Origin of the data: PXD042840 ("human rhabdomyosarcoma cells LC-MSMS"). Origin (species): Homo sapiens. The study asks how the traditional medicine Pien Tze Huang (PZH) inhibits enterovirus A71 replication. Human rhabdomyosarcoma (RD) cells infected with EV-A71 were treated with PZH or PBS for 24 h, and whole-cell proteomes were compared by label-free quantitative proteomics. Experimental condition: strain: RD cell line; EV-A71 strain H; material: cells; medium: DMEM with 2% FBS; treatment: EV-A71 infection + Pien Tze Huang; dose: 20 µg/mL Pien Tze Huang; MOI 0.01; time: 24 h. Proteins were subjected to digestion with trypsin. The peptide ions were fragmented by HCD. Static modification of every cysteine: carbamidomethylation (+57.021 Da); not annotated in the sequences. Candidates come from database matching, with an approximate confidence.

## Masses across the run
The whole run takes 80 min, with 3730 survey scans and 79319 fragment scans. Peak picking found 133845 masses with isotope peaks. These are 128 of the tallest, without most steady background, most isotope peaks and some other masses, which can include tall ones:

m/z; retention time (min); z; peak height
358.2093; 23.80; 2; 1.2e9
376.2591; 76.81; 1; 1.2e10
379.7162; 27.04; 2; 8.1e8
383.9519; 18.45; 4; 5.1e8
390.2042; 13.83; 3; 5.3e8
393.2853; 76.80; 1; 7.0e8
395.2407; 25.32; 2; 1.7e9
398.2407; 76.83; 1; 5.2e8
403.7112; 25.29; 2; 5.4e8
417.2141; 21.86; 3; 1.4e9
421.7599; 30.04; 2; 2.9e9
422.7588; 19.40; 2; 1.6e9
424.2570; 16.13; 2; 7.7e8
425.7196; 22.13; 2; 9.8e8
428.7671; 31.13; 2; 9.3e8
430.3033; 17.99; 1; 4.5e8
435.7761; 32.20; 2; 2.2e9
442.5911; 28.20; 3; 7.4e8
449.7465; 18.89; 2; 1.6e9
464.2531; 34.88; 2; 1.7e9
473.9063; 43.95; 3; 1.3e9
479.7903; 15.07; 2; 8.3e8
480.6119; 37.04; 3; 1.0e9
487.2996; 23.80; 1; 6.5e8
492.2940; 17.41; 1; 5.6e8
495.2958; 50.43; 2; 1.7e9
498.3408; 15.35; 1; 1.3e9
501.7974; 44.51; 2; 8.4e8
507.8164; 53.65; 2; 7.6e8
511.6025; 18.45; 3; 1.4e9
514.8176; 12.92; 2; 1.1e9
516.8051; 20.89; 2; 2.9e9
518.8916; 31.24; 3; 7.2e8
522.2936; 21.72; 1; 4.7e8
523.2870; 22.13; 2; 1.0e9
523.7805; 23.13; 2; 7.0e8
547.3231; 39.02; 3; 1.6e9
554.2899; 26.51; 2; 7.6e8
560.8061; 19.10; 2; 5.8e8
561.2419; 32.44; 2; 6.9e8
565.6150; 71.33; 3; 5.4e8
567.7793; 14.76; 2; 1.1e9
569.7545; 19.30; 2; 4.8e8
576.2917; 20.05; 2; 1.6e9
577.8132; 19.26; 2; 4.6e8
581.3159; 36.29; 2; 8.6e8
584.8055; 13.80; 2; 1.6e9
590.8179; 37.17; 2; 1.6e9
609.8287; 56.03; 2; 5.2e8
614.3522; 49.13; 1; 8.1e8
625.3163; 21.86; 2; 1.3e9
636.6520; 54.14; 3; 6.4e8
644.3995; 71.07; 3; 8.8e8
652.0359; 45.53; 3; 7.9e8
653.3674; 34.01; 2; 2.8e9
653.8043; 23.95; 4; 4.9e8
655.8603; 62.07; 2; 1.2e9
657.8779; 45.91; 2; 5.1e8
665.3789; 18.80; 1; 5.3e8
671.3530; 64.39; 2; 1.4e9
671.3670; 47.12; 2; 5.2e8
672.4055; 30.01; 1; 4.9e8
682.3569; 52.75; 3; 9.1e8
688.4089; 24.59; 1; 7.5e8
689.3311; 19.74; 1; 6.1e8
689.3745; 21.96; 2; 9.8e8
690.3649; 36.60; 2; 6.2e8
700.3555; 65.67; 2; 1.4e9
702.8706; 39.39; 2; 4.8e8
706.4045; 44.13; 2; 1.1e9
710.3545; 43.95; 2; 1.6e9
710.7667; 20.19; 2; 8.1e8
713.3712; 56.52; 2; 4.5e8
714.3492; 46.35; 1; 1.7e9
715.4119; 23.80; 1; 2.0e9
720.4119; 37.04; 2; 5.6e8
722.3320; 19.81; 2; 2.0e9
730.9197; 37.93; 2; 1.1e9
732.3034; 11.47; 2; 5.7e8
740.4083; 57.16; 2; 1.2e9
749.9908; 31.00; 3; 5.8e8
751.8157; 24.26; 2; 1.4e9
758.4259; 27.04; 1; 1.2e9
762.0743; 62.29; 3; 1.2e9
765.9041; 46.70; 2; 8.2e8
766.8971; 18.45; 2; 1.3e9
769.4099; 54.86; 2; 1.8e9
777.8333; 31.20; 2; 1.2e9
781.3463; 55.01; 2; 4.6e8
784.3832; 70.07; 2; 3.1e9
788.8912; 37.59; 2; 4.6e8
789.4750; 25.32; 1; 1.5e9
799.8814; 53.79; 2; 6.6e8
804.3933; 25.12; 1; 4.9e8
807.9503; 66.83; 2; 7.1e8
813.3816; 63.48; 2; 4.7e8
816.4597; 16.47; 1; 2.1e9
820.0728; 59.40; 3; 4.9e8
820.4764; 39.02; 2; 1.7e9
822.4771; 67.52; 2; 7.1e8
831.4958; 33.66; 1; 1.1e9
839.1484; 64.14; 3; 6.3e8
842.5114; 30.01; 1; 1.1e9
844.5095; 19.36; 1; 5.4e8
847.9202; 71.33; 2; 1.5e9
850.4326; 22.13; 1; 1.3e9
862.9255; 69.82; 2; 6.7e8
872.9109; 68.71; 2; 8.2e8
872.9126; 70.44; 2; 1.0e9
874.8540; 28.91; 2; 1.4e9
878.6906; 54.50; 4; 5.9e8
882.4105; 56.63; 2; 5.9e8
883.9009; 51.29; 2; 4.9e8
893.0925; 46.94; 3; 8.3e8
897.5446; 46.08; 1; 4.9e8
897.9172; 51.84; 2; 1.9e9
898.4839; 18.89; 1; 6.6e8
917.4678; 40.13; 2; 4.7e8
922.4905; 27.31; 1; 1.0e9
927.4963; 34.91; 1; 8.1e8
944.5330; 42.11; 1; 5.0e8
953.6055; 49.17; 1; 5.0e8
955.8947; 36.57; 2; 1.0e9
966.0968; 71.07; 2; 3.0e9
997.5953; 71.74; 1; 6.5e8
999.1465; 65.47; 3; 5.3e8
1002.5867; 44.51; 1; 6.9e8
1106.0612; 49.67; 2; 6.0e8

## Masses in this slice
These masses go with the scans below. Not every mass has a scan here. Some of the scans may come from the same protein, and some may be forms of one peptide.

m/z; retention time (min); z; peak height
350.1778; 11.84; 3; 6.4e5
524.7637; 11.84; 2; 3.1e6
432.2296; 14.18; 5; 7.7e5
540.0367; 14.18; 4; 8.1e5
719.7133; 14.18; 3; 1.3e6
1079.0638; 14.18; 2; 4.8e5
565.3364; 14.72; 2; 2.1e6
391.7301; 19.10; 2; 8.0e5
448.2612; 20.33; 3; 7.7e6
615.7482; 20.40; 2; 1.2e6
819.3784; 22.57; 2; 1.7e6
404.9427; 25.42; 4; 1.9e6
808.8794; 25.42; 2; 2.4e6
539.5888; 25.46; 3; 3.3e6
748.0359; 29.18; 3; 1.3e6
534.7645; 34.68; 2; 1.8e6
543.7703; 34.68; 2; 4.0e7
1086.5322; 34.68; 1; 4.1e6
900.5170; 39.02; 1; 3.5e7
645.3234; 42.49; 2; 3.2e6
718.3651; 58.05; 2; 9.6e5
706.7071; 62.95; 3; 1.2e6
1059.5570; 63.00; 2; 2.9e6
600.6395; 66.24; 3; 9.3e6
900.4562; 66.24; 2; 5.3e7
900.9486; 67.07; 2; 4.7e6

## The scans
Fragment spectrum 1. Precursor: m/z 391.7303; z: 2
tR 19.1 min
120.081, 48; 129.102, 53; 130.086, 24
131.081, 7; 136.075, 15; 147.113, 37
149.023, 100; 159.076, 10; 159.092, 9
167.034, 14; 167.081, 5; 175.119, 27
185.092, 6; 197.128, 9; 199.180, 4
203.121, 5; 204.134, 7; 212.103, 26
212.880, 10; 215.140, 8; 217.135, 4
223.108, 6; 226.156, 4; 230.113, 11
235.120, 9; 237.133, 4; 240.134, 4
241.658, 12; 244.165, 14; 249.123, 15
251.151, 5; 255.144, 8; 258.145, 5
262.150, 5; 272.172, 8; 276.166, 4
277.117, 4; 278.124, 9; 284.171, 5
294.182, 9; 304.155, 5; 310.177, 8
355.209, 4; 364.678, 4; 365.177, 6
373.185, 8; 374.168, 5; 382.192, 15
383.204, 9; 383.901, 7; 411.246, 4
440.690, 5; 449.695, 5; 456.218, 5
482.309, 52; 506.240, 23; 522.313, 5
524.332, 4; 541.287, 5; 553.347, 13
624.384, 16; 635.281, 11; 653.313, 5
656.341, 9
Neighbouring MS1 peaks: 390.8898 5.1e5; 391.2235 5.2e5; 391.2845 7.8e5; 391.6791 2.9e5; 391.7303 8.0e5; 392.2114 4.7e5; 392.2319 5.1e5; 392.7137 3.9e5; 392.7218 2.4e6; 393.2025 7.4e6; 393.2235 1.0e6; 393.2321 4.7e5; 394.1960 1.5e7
Peak identities: 131.081 a2, 159.076 b2, 175.119 y1, 212.103 b3-H2O, 230.113 b3, 240.134 int AAP, 241.658 y4++, 255.144 y2-NH3, 272.172 y2, 482.309 y4, 553.347 y5, 624.384 y6
Proposed peptide: ASAAPLPR (confidence 98%)
From: GDP-fucose protein O-fucosyltransferase 4 (FUT11, Q495W5)

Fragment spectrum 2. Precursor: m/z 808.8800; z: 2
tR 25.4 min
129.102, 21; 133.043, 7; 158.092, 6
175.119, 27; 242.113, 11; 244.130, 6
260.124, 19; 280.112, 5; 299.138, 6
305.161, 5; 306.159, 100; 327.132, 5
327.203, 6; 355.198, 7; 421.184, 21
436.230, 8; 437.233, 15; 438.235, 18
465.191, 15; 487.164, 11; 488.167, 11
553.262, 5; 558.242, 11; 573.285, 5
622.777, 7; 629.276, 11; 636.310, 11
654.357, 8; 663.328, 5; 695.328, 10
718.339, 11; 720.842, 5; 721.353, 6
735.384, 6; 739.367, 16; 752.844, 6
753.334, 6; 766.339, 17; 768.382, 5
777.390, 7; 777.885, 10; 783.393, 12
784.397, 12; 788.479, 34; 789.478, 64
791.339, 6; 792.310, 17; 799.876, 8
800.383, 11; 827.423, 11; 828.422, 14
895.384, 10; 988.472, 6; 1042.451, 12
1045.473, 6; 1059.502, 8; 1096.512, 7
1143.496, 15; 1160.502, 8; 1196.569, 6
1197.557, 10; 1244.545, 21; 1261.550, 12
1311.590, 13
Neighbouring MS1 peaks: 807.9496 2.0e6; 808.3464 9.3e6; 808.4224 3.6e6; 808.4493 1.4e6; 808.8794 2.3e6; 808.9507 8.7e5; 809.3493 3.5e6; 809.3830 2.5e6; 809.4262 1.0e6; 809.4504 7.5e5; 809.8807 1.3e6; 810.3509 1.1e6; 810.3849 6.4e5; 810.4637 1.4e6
Peak identities: 158.092 y1-NH3, 175.119 y1, 242.113 b3-H2O, 260.124 b3, 306.159 y2, 355.198 b4-H2O, 421.184 y3, 558.242 y4, 622.777 y10++, 629.276 y5, 720.842 y12-H2O++, 766.339 y6, 799.876 precursor-H2O++, 800.383 precursor-H2O++ 13C, 895.384 y7, 988.472 b9, 1042.451 y8, 1059.502 b10, 1143.496 y9, 1196.569 b11, 1244.545 y10, 1311.590 b12
Proposed peptide: TGTITTFEHAHN[Deamidated]MR (confidence 99%)
From: Elongation factor 2 (EEF2, P13639)

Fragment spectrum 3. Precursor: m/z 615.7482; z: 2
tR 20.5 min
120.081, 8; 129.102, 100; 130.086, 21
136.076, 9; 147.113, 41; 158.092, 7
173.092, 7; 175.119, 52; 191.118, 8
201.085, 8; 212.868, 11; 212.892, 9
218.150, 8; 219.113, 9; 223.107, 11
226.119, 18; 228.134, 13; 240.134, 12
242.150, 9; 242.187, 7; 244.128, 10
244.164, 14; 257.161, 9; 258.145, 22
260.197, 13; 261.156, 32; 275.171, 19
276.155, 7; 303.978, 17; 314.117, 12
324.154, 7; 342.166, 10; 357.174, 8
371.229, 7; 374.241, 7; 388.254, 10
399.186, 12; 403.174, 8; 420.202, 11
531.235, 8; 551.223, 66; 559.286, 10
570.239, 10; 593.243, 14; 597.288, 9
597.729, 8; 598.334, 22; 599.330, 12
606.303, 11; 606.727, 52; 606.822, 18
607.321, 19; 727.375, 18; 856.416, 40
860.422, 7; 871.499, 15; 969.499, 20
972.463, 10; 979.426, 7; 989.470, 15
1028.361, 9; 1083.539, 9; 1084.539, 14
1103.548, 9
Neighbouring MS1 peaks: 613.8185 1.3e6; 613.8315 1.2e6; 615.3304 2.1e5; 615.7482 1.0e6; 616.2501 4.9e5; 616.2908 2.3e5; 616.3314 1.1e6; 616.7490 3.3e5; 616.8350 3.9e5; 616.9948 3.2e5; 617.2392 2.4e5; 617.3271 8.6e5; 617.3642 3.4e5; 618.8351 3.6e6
Peak identities: nothing assigned
Proposed peptide: no reliable match

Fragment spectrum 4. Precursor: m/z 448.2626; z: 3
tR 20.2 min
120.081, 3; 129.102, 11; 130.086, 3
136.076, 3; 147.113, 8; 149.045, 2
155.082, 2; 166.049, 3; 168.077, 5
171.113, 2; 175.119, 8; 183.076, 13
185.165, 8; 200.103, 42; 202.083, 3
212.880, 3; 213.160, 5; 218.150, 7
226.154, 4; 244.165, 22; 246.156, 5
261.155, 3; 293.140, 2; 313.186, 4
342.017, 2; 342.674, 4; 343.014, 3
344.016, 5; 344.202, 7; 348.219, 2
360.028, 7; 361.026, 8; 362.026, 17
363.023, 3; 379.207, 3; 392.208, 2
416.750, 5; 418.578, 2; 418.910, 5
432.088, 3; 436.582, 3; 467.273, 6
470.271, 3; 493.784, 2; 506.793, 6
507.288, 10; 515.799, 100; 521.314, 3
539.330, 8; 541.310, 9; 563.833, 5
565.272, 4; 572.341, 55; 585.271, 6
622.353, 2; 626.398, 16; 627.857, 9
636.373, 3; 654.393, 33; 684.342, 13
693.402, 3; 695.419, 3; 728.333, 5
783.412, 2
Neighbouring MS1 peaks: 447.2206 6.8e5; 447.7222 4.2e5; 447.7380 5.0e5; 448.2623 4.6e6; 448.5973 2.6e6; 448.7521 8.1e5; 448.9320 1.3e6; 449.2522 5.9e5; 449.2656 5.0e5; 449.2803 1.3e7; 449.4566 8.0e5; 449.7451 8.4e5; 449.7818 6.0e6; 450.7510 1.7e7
Peak identities: 155.082 int PG, 171.113 int GL, 175.119 y1, 183.076 b2-NH3, 200.103 b2, 313.186 b3, 344.202 y9+++, 348.219 y6++, 416.750 y7++, 467.273 y8++, 506.793 y9-H2O++, 507.288 y9-NH3++, 515.799 y9++, 539.330 y5, 563.833 y10-NH3++, 572.341 y10++, 627.857 y11-NH3++, 636.373 y11++
Proposed peptide: AQLPTHRPGLPR (confidence 99%)
From: Uncharacterized protein CXorf49 (CXorf49, A8MYA2)

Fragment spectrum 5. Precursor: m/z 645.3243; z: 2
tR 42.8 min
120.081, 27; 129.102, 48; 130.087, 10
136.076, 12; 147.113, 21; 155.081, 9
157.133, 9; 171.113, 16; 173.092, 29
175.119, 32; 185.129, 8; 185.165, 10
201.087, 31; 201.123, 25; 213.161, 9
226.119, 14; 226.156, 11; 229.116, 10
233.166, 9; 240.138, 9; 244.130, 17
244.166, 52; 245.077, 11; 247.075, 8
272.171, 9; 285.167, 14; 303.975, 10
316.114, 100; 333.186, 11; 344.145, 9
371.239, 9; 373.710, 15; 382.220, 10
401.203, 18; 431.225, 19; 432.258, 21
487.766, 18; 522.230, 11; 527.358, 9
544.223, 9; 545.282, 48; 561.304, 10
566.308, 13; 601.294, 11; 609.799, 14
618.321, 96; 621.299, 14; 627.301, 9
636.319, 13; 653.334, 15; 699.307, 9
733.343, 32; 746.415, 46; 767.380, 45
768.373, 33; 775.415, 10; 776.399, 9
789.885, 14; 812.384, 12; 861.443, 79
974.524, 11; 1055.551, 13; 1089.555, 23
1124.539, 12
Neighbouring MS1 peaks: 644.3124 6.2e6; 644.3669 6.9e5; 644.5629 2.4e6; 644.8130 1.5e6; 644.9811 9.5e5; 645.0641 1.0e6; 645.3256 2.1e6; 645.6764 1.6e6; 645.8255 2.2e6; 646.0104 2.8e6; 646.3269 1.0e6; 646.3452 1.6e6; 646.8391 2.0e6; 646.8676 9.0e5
Peak identities: 173.092 a2, 175.119 y1, 201.087 b2, 201.123 int DI-CO, 229.116 int DI, 244.130 int DK, 245.077 int ED, 316.114 b3, 333.186 y3, 344.145 int DID, 373.710 y7++, 431.225 y8++, 432.258 y4, 487.766 y9++, 544.223 b5, 545.282 y10++, 561.304 y5, 601.294 y6-NH3, 609.799 y11++, 618.321 y6, 636.319 precursor-H2O++, 746.415 y7, 861.443 y8, 974.524 y9, 1089.555 y10
Proposed peptide: AEDIDKGEVSAR (confidence 99%)
From: Elongation factor 2 (EEF2, P13639)

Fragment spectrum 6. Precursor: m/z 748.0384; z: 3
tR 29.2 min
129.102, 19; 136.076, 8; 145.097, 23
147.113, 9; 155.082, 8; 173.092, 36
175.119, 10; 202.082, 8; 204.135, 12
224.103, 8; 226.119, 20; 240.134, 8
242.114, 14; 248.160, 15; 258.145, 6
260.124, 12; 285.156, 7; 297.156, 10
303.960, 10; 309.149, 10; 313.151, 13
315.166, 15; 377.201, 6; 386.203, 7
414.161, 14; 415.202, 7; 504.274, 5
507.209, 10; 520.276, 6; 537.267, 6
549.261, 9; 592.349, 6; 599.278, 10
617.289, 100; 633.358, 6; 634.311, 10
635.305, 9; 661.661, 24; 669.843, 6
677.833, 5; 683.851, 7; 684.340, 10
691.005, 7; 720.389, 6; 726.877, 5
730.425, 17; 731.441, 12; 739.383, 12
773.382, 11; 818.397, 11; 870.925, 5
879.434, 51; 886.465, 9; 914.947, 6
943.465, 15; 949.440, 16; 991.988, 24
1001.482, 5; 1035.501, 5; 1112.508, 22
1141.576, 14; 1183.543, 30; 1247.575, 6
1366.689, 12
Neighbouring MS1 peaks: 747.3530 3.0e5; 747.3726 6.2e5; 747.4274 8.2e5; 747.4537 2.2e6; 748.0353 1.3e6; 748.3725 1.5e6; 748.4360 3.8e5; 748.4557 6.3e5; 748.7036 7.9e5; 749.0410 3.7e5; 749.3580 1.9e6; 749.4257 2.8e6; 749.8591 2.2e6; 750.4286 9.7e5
Peak identities: 129.102 y1-H2O, 145.097 a2, 147.113 y1, 155.082 b2-H2O, 173.092 b2, 202.082 int GSG, 204.135 y2, 226.119 int PGA, 242.114 b3-H2O, 260.124 b3, 297.156 int APGA, 309.149 y7++, 313.151 int ASPG, 414.161 int PGSGD, 415.202 b10-H2O++, 599.278 y7-H2O, 617.289 y7, 661.661 y22+++, 773.382 y9, 870.925 y19-NH3++, 879.434 y19++, 886.465 y10, 914.947 y20++, 943.465 y21++, 991.988 y22++, 1001.482 y11, 1035.501 y23++
Proposed peptide: TASPGAPGAHSHGLDLGVPGSGDGK (confidence 90%)
From: Uncharacterized protein CXorf49 (CXorf49, A8MYA2)

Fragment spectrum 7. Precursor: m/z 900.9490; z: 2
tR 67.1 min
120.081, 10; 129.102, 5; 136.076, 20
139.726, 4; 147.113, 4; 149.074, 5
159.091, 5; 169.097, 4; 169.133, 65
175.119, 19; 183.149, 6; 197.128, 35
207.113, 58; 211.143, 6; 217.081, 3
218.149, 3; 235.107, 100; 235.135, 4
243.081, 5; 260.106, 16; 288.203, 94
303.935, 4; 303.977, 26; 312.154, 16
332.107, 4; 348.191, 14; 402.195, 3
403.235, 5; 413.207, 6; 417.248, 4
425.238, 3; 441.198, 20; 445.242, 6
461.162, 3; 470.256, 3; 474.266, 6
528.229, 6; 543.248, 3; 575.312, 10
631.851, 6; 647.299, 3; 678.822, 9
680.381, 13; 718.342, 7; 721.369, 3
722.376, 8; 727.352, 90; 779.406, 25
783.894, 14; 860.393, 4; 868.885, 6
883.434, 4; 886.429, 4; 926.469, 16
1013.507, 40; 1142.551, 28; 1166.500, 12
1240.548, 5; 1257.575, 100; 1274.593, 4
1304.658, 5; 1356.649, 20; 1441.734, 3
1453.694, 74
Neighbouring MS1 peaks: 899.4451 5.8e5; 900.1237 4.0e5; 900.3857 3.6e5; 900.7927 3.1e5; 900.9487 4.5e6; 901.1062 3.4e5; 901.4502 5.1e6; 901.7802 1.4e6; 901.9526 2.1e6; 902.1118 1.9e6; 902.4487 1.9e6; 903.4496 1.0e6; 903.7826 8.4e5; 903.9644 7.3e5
Peak identities: 120.081 imm F, 136.076 imm Y, 169.133 int PV-CO, 175.119 y1, 183.149 int LP-CO, 197.128 int PV, 207.113 a2, 211.143 int LP, 217.081 int ES, 235.107 b2, 288.203 y2, 312.154 int PVN[Deamidated], 332.107 int N[Deamidated]ES, 348.191 b3, 403.235 y3, 417.248 a4, 425.238 int LPVN[Deamidated], 441.198 int PVN[Deamidated]E, 445.242 b4, 474.266 y4, 528.229 int PVN[Deamidated]ES, 575.312 y5, 678.822 y12++, 718.342 y13-H2O++, 722.376 y6, 727.352 y13++, 779.406 y7, 783.894 y14++, 926.469 y8, 1013.507 y9, 1142.551 y10, 1240.548 y11-NH3, 1257.575 y11, 1356.649 y12, 1453.694 y13
Proposed peptide: AYLPVN[Deamidated]ESFGFTADLR (confidence 99%)
From: Elongation factor 2 (EEF2, P13639)

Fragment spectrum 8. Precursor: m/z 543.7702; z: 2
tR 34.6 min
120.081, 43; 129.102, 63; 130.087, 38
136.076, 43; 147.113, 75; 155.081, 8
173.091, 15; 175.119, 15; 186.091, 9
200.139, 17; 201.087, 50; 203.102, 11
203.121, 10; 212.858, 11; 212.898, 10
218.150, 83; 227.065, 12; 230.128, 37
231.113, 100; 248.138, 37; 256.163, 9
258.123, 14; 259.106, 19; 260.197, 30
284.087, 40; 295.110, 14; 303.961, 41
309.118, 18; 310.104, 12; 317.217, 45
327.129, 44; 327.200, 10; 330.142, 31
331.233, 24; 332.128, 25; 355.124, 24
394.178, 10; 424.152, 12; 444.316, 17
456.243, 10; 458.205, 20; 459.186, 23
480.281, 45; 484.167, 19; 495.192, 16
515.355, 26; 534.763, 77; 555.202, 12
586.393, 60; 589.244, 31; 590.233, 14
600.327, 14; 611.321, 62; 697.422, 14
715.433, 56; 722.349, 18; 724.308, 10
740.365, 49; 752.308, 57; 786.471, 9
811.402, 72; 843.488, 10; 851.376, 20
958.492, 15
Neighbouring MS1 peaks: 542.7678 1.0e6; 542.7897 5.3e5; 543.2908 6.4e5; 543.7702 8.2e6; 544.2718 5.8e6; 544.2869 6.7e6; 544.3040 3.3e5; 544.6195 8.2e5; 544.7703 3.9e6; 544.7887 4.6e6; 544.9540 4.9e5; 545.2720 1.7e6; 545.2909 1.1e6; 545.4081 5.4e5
Peak identities: 120.081 imm F, 129.102 y1-H2O, 130.087 y1-NH3, 136.076 imm Y, 147.113 y1, 173.091 int AE-CO, 200.139 y2-H2O, 201.087 int AE, 218.150 y2, 248.138 a2, 258.123 b2-H2O, 259.106 b2-NH3, 295.110 int MY, 317.217 y3, 330.142 b3-NH3, 332.128 int AEM, 394.178 int MYV, 424.152 int EMY, 458.205 b4-H2O, 459.186 b4-NH3, 480.281 y4, 495.192 int AEMY, 534.763 precursor-H2O++, 589.244 b5-H2O, 590.233 b5-NH3, 611.321 y5, 722.349 y6-H2O, 740.365 y6, 752.308 b6-H2O, 811.402 y7, 851.376 b7-H2O
Proposed peptide: QFAEMYVAK (confidence 99%)
From: Elongation factor 2 (EEF2, P13639)

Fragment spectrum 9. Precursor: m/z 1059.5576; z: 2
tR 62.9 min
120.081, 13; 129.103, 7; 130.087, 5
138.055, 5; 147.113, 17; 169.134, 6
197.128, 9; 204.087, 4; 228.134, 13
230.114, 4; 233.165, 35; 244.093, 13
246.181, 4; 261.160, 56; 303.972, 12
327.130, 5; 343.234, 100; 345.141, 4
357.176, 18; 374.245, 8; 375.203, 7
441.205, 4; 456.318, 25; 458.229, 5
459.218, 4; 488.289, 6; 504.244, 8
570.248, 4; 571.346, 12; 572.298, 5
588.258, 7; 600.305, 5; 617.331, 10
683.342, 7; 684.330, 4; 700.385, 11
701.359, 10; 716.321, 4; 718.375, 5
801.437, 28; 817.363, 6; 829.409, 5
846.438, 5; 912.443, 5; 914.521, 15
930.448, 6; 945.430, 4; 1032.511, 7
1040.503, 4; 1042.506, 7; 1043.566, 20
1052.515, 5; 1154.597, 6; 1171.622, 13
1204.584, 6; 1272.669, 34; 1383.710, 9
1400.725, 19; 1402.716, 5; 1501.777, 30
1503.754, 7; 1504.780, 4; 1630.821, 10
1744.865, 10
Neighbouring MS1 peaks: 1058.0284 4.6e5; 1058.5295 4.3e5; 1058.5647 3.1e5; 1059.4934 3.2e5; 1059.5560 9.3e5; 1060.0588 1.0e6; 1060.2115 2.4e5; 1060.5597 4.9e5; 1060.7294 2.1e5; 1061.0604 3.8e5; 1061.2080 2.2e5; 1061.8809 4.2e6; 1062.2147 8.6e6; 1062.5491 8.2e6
Peak identities: 120.081 imm F, 129.103 y1-H2O, 130.087 y1-NH3, 147.113 y1, 169.134 int PV-CO, 197.128 int PV, 228.134 int LN, 230.114 int TQ, 233.165 a2, 244.093 int NE, 246.181 y2, 261.160 b2, 327.130 int NET-H2O, 343.234 y3, 345.141 int NET, 357.176 int LNE, 374.245 b3, 375.203 int FLN, 456.318 y4, 458.229 int LNET, 459.218 int TQTQ, 488.289 b4, 504.244 int FLNE, 571.346 y5, 600.305 b5-NH3, 617.331 b5, 700.385 y6, 718.375 b6, 801.437 y7, 829.409 b7-NH3, 846.438 b7, 914.521 y8, 1043.566 y9, 1154.597 y10-NH3, 1171.622 y10, 1204.584 b10, 1272.669 y11, 1383.710 y12-NH3, 1400.725 y12, 1501.777 y13, 1630.821 y14, 1744.865 y15
Proposed peptide: LFLNETQTQEITEDIPVK (confidence 99%)
From: Isoleucine--tRNA ligase, cytoplasmic (IARS1, P41252)

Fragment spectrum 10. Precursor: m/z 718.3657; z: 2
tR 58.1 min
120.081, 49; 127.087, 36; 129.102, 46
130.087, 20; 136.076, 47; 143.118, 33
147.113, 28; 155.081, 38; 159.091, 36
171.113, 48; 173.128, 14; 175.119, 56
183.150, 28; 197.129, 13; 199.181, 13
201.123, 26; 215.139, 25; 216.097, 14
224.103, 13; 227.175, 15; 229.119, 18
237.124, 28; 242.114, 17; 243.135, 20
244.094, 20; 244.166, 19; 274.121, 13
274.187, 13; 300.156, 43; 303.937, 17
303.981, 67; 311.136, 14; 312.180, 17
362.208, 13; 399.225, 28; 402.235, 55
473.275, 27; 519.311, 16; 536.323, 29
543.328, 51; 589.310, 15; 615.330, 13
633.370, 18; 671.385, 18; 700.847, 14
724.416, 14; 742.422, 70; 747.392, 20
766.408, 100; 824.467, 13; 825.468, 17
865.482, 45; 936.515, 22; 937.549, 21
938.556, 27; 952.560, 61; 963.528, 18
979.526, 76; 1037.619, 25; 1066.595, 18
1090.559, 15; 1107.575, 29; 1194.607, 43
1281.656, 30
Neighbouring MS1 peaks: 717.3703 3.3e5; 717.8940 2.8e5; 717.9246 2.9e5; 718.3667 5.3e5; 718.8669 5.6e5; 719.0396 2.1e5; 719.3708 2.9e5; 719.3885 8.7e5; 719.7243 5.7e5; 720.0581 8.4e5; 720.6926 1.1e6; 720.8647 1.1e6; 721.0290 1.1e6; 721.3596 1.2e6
Peak identities: 127.087 a2, 136.076 imm Y, 155.081 b2, 175.119 y1, 224.103 b3-H2O, 242.114 b3, 274.187 y2, 311.136 b4-H2O, 362.208 int YVV, 536.323 y4, 766.408 y6, 865.482 y7, 979.526 y8, 1090.559 y9-NH3, 1107.575 y9, 1194.607 y10, 1281.656 y11
Proposed peptide: GPSSQNVTEYVVR (confidence 99%)
From: General transcription factor IIF subunit 1 (GTF2F1, P35269)

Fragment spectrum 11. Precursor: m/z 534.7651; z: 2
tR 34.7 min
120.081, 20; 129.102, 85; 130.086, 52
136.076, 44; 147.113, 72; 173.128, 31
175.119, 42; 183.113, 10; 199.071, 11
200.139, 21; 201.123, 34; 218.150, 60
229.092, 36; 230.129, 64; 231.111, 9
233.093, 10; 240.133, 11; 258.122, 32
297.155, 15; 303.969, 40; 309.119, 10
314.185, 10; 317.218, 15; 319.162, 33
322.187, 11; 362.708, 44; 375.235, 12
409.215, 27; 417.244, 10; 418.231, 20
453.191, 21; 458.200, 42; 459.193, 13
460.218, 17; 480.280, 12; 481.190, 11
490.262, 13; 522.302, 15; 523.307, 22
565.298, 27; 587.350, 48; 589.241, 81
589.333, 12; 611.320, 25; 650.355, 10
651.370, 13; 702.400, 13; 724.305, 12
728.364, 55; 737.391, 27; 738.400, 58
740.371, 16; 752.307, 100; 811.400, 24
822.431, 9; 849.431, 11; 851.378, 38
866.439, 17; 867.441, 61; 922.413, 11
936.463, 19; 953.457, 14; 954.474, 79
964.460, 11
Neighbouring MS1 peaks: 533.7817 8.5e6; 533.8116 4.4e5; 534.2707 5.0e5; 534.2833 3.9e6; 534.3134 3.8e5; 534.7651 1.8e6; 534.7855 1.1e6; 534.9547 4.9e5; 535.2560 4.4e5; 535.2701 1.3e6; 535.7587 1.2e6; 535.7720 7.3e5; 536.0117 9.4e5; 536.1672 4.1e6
Peak identities: nothing assigned
Proposed peptide: no confident match

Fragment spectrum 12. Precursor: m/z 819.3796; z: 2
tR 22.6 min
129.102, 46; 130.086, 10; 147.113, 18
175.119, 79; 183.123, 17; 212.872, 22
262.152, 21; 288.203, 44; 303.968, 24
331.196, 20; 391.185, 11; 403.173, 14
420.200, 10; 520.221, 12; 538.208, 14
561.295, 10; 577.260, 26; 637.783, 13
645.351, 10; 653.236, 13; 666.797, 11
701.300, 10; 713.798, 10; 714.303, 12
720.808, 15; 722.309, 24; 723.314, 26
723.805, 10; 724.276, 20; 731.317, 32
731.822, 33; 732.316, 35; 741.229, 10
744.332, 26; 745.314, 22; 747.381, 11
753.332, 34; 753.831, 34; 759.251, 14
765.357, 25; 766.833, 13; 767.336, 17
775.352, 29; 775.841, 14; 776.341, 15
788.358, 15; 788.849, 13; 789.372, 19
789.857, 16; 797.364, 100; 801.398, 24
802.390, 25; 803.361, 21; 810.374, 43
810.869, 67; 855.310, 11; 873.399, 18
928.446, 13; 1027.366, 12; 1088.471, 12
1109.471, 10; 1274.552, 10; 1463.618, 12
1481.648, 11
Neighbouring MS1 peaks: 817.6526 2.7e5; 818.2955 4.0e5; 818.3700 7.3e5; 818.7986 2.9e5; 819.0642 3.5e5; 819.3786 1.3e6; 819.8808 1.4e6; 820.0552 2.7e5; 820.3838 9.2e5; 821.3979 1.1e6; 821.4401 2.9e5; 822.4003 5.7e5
Peak identities: nothing assigned
Proposed peptide: no confident match

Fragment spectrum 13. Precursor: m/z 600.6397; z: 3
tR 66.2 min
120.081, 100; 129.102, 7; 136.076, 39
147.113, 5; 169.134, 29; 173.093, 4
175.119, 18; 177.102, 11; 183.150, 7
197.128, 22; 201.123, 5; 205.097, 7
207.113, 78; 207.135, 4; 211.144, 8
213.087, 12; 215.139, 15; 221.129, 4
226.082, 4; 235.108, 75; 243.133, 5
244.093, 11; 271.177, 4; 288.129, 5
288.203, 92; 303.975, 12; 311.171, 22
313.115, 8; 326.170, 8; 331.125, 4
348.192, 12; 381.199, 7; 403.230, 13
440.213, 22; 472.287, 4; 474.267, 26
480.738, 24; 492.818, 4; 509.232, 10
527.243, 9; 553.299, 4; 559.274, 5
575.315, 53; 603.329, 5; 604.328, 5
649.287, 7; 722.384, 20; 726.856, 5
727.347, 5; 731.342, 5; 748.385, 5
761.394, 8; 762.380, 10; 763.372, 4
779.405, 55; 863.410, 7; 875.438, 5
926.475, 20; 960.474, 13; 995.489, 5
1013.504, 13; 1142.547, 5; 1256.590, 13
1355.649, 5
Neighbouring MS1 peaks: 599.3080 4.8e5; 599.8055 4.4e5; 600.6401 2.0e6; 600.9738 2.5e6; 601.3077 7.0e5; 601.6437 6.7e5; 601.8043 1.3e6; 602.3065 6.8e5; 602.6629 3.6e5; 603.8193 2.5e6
Against scan 7, this peptide measures about 0.99 Da lighter. The peaks in common include scan 7's y3, y4, y5, y6, y7, y8, y9 and y10. Moved by the same mass, divided by the ion's charge: that scan's y11 to 1256.590, y12 to 1355.649, y13++ to 726.856.
Peak identities: 120.081 imm F, 136.076 imm Y, 169.134 int PV-CO, 173.093 int TA, 175.119 y1, 177.102 int FG-CO, 183.150 int LP-CO, 197.128 int PV, 205.097 int FG, 207.113 a2, 211.144 int LP, 226.082 int NE-H2O, 235.108 b2, 244.093 int NE, 271.177 y2-NH3, 288.203 y2, 311.171 int PVN, 313.115 int NES-H2O, 331.125 int NES, 348.192 b3, 381.199 y7-H2O++, 403.230 y3, 440.213 int PVNE, 474.267 y4, 527.243 int PVNES, 575.315 y5, 722.384 y6, 726.856 y13++, 761.394 y7-H2O, 762.380 y7-NH3, 779.405 y7, 926.475 y8, 995.489 y9-H2O, 1013.504 y9, 1142.547 y10, 1256.590 y11, 1355.649 y12
Proposed peptide: AYLPVNESFGFTADLR (confidence 99%)
From: Elongation factor 2 (EEF2, P13639)

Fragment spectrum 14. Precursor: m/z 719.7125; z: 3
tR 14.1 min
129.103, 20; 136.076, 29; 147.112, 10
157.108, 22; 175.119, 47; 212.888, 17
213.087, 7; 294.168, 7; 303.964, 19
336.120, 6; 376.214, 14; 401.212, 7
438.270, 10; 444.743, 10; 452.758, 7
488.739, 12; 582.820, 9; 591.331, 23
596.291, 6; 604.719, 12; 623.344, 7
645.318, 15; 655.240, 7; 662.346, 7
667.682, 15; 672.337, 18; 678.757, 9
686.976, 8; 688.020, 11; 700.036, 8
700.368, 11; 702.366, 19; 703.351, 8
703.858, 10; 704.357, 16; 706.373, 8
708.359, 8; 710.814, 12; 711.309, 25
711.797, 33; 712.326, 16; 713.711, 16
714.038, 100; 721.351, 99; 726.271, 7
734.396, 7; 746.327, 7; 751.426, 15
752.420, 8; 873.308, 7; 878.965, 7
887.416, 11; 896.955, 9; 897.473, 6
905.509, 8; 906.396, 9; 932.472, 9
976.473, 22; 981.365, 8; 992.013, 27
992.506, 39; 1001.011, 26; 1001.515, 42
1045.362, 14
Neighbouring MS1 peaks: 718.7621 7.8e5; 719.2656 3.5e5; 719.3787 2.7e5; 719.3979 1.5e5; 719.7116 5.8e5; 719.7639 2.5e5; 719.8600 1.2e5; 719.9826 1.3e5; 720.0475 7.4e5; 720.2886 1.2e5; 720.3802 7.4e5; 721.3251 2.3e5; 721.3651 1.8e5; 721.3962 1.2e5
Peak identities: 157.108 y1-H2O, 175.119 y1, 294.168 b2, 376.214 y6++, 401.212 y3, 444.743 y7++, 488.739 b9++, 582.820 y10-NH3++, 591.331 y10++, 667.682 y18+++, 703.858 b13++, 704.357 b13++ 13C, 713.711 precursor-H2O+++, 714.038 precursor-NH3+++, 734.396 y6-NH3, 751.426 y6, 878.965 b16++, 896.955 y16++, 932.472 y17++, 976.473 b9, 992.013 b18++, 992.506 y18-NH3++, 1001.011 y18++, 1001.515 y18++ 13C
Proposed peptide: RHAPSGNQQPPVHPPRPER (confidence 90%)
From: Uncharacterized protein CXorf49 (CXorf49, A8MYA2)

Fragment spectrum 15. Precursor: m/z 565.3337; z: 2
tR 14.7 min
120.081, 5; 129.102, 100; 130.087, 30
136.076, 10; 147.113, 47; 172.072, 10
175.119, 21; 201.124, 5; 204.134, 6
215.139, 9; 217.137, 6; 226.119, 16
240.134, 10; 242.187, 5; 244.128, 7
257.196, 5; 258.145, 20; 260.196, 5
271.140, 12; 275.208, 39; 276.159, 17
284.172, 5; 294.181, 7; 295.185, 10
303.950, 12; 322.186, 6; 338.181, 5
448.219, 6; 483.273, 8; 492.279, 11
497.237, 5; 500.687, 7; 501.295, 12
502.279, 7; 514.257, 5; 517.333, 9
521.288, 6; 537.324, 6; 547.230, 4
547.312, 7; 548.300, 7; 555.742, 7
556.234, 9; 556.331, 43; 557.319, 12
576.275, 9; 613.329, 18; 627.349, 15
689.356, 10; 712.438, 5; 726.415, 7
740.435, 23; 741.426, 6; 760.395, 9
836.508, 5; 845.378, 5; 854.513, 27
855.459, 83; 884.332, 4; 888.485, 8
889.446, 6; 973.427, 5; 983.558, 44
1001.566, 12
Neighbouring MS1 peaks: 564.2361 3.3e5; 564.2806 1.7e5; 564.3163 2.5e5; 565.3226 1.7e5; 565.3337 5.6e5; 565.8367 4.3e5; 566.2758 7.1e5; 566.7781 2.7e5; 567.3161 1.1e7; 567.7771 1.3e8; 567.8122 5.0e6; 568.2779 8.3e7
Peak identities: 129.102 y1-H2O, 130.087 y1-NH3, 147.113 y1, 257.196 y2-H2O, 275.208 y2, 483.273 b8-H2O++, 492.279 b8++, 497.237 b4-NH3, 514.257 b4, 556.331 precursor-H2O++, 627.349 b5, 712.438 a6, 740.435 b6, 855.459 b7, 983.558 b8
Proposed peptide: VREELIDKK (confidence 75%) / something unlisted (confidence 25%)
From: Isoleucine--tRNA ligase, cytoplasmic (IARS1, P41252), if the peptide is right

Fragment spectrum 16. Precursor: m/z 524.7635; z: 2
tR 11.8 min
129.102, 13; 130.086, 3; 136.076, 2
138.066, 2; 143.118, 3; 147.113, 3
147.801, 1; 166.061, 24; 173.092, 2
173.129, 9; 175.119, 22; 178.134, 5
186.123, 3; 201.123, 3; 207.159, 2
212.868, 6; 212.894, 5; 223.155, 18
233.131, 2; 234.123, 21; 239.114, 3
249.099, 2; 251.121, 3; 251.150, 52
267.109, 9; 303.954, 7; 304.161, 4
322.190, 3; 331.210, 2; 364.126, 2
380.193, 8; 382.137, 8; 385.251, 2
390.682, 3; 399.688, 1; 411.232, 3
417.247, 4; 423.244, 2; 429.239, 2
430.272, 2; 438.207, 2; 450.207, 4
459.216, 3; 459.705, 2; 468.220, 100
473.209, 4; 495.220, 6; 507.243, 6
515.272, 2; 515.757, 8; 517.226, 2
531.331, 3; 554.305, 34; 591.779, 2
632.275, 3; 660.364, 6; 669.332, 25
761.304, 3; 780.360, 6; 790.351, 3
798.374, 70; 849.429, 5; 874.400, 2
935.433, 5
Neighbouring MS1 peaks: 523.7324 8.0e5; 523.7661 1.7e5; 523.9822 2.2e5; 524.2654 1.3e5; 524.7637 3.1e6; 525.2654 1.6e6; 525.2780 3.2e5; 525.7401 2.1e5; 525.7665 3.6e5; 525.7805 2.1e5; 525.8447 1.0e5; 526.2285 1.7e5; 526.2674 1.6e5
Peak identities: 175.119 y1, 223.155 a2, 239.114 int HE-CO, 249.099 int HE-H2O, 251.150 b2, 267.109 int HE, 304.161 y2, 364.126 int HED-H2O, 380.193 b3, 382.137 int HED, 390.682 y6-H2O++, 399.688 y6++, 417.247 y3, 459.216 y7-H2O++, 459.705 y7-NH3++, 468.220 y7++, 495.220 b4, 515.757 precursor-H2O++, 554.305 y4, 632.275 b5, 669.332 y5, 780.360 y6-H2O, 798.374 y6, 874.400 b7, 935.433 y7
Proposed peptide: LHEDHLER (confidence 99%)
From: Exosome complex component RRP41 (EXOSC4, Q9NPD3)

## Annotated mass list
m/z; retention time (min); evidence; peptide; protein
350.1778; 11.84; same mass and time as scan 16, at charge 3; LHEDHLER; EXOSC4
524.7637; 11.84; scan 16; LHEDHLER; EXOSC4
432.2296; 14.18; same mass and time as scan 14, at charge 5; RHAPSGNQQPPVHPPRPER; CXorf49
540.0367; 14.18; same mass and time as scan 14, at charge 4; RHAPSGNQQPPVHPPRPER; CXorf49
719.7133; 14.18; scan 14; RHAPSGNQQPPVHPPRPER; CXorf49
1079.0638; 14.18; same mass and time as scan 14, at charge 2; RHAPSGNQQPPVHPPRPER; CXorf49
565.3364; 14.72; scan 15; VREELIDKK (uncertain); IARS1, if the peptide is right
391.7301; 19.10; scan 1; ASAAPLPR; FUT11
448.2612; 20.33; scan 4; AQLPTHRPGLPR; CXorf49
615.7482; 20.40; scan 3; not assigned; -
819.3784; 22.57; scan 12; not assigned; -
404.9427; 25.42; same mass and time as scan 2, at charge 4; TGTITTFEHAHN[Deamidated]MR; EEF2
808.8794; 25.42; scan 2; TGTITTFEHAHN[Deamidated]MR; EEF2
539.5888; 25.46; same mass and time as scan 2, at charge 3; TGTITTFEHAHN[Deamidated]MR; EEF2
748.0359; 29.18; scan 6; TASPGAPGAHSHGLDLGVPGSGDGK; CXorf49
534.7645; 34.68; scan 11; not assigned; -
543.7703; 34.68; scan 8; QFAEMYVAK; EEF2
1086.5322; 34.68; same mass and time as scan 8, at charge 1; QFAEMYVAK; EEF2
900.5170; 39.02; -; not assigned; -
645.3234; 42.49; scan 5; AEDIDKGEVSAR; EEF2
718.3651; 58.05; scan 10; GPSSQNVTEYVVR; GTF2F1
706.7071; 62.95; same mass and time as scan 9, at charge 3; LFLNETQTQEITEDIPVK; IARS1
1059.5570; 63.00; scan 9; LFLNETQTQEITEDIPVK; IARS1
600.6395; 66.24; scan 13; AYLPVNESFGFTADLR; EEF2
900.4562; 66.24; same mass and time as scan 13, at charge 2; AYLPVNESFGFTADLR; EEF2
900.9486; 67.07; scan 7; AYLPVN[Deamidated]ESFGFTADLR; EEF2

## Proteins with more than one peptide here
- Scans 2, 5, 7, 8 and 13: 4 peptides of Elongation factor 2 (EEF2, P13639). These scans cover residues 227-235, 482-495, 614-625 and 786-801 of its 858 residues.
- Scans 4, 6 and 14: 3 peptides of Uncharacterized protein CXorf49 (CXorf49, A8MYA2). These scans cover residues 26-50, 407-418 and 456-474 of its 514 residues.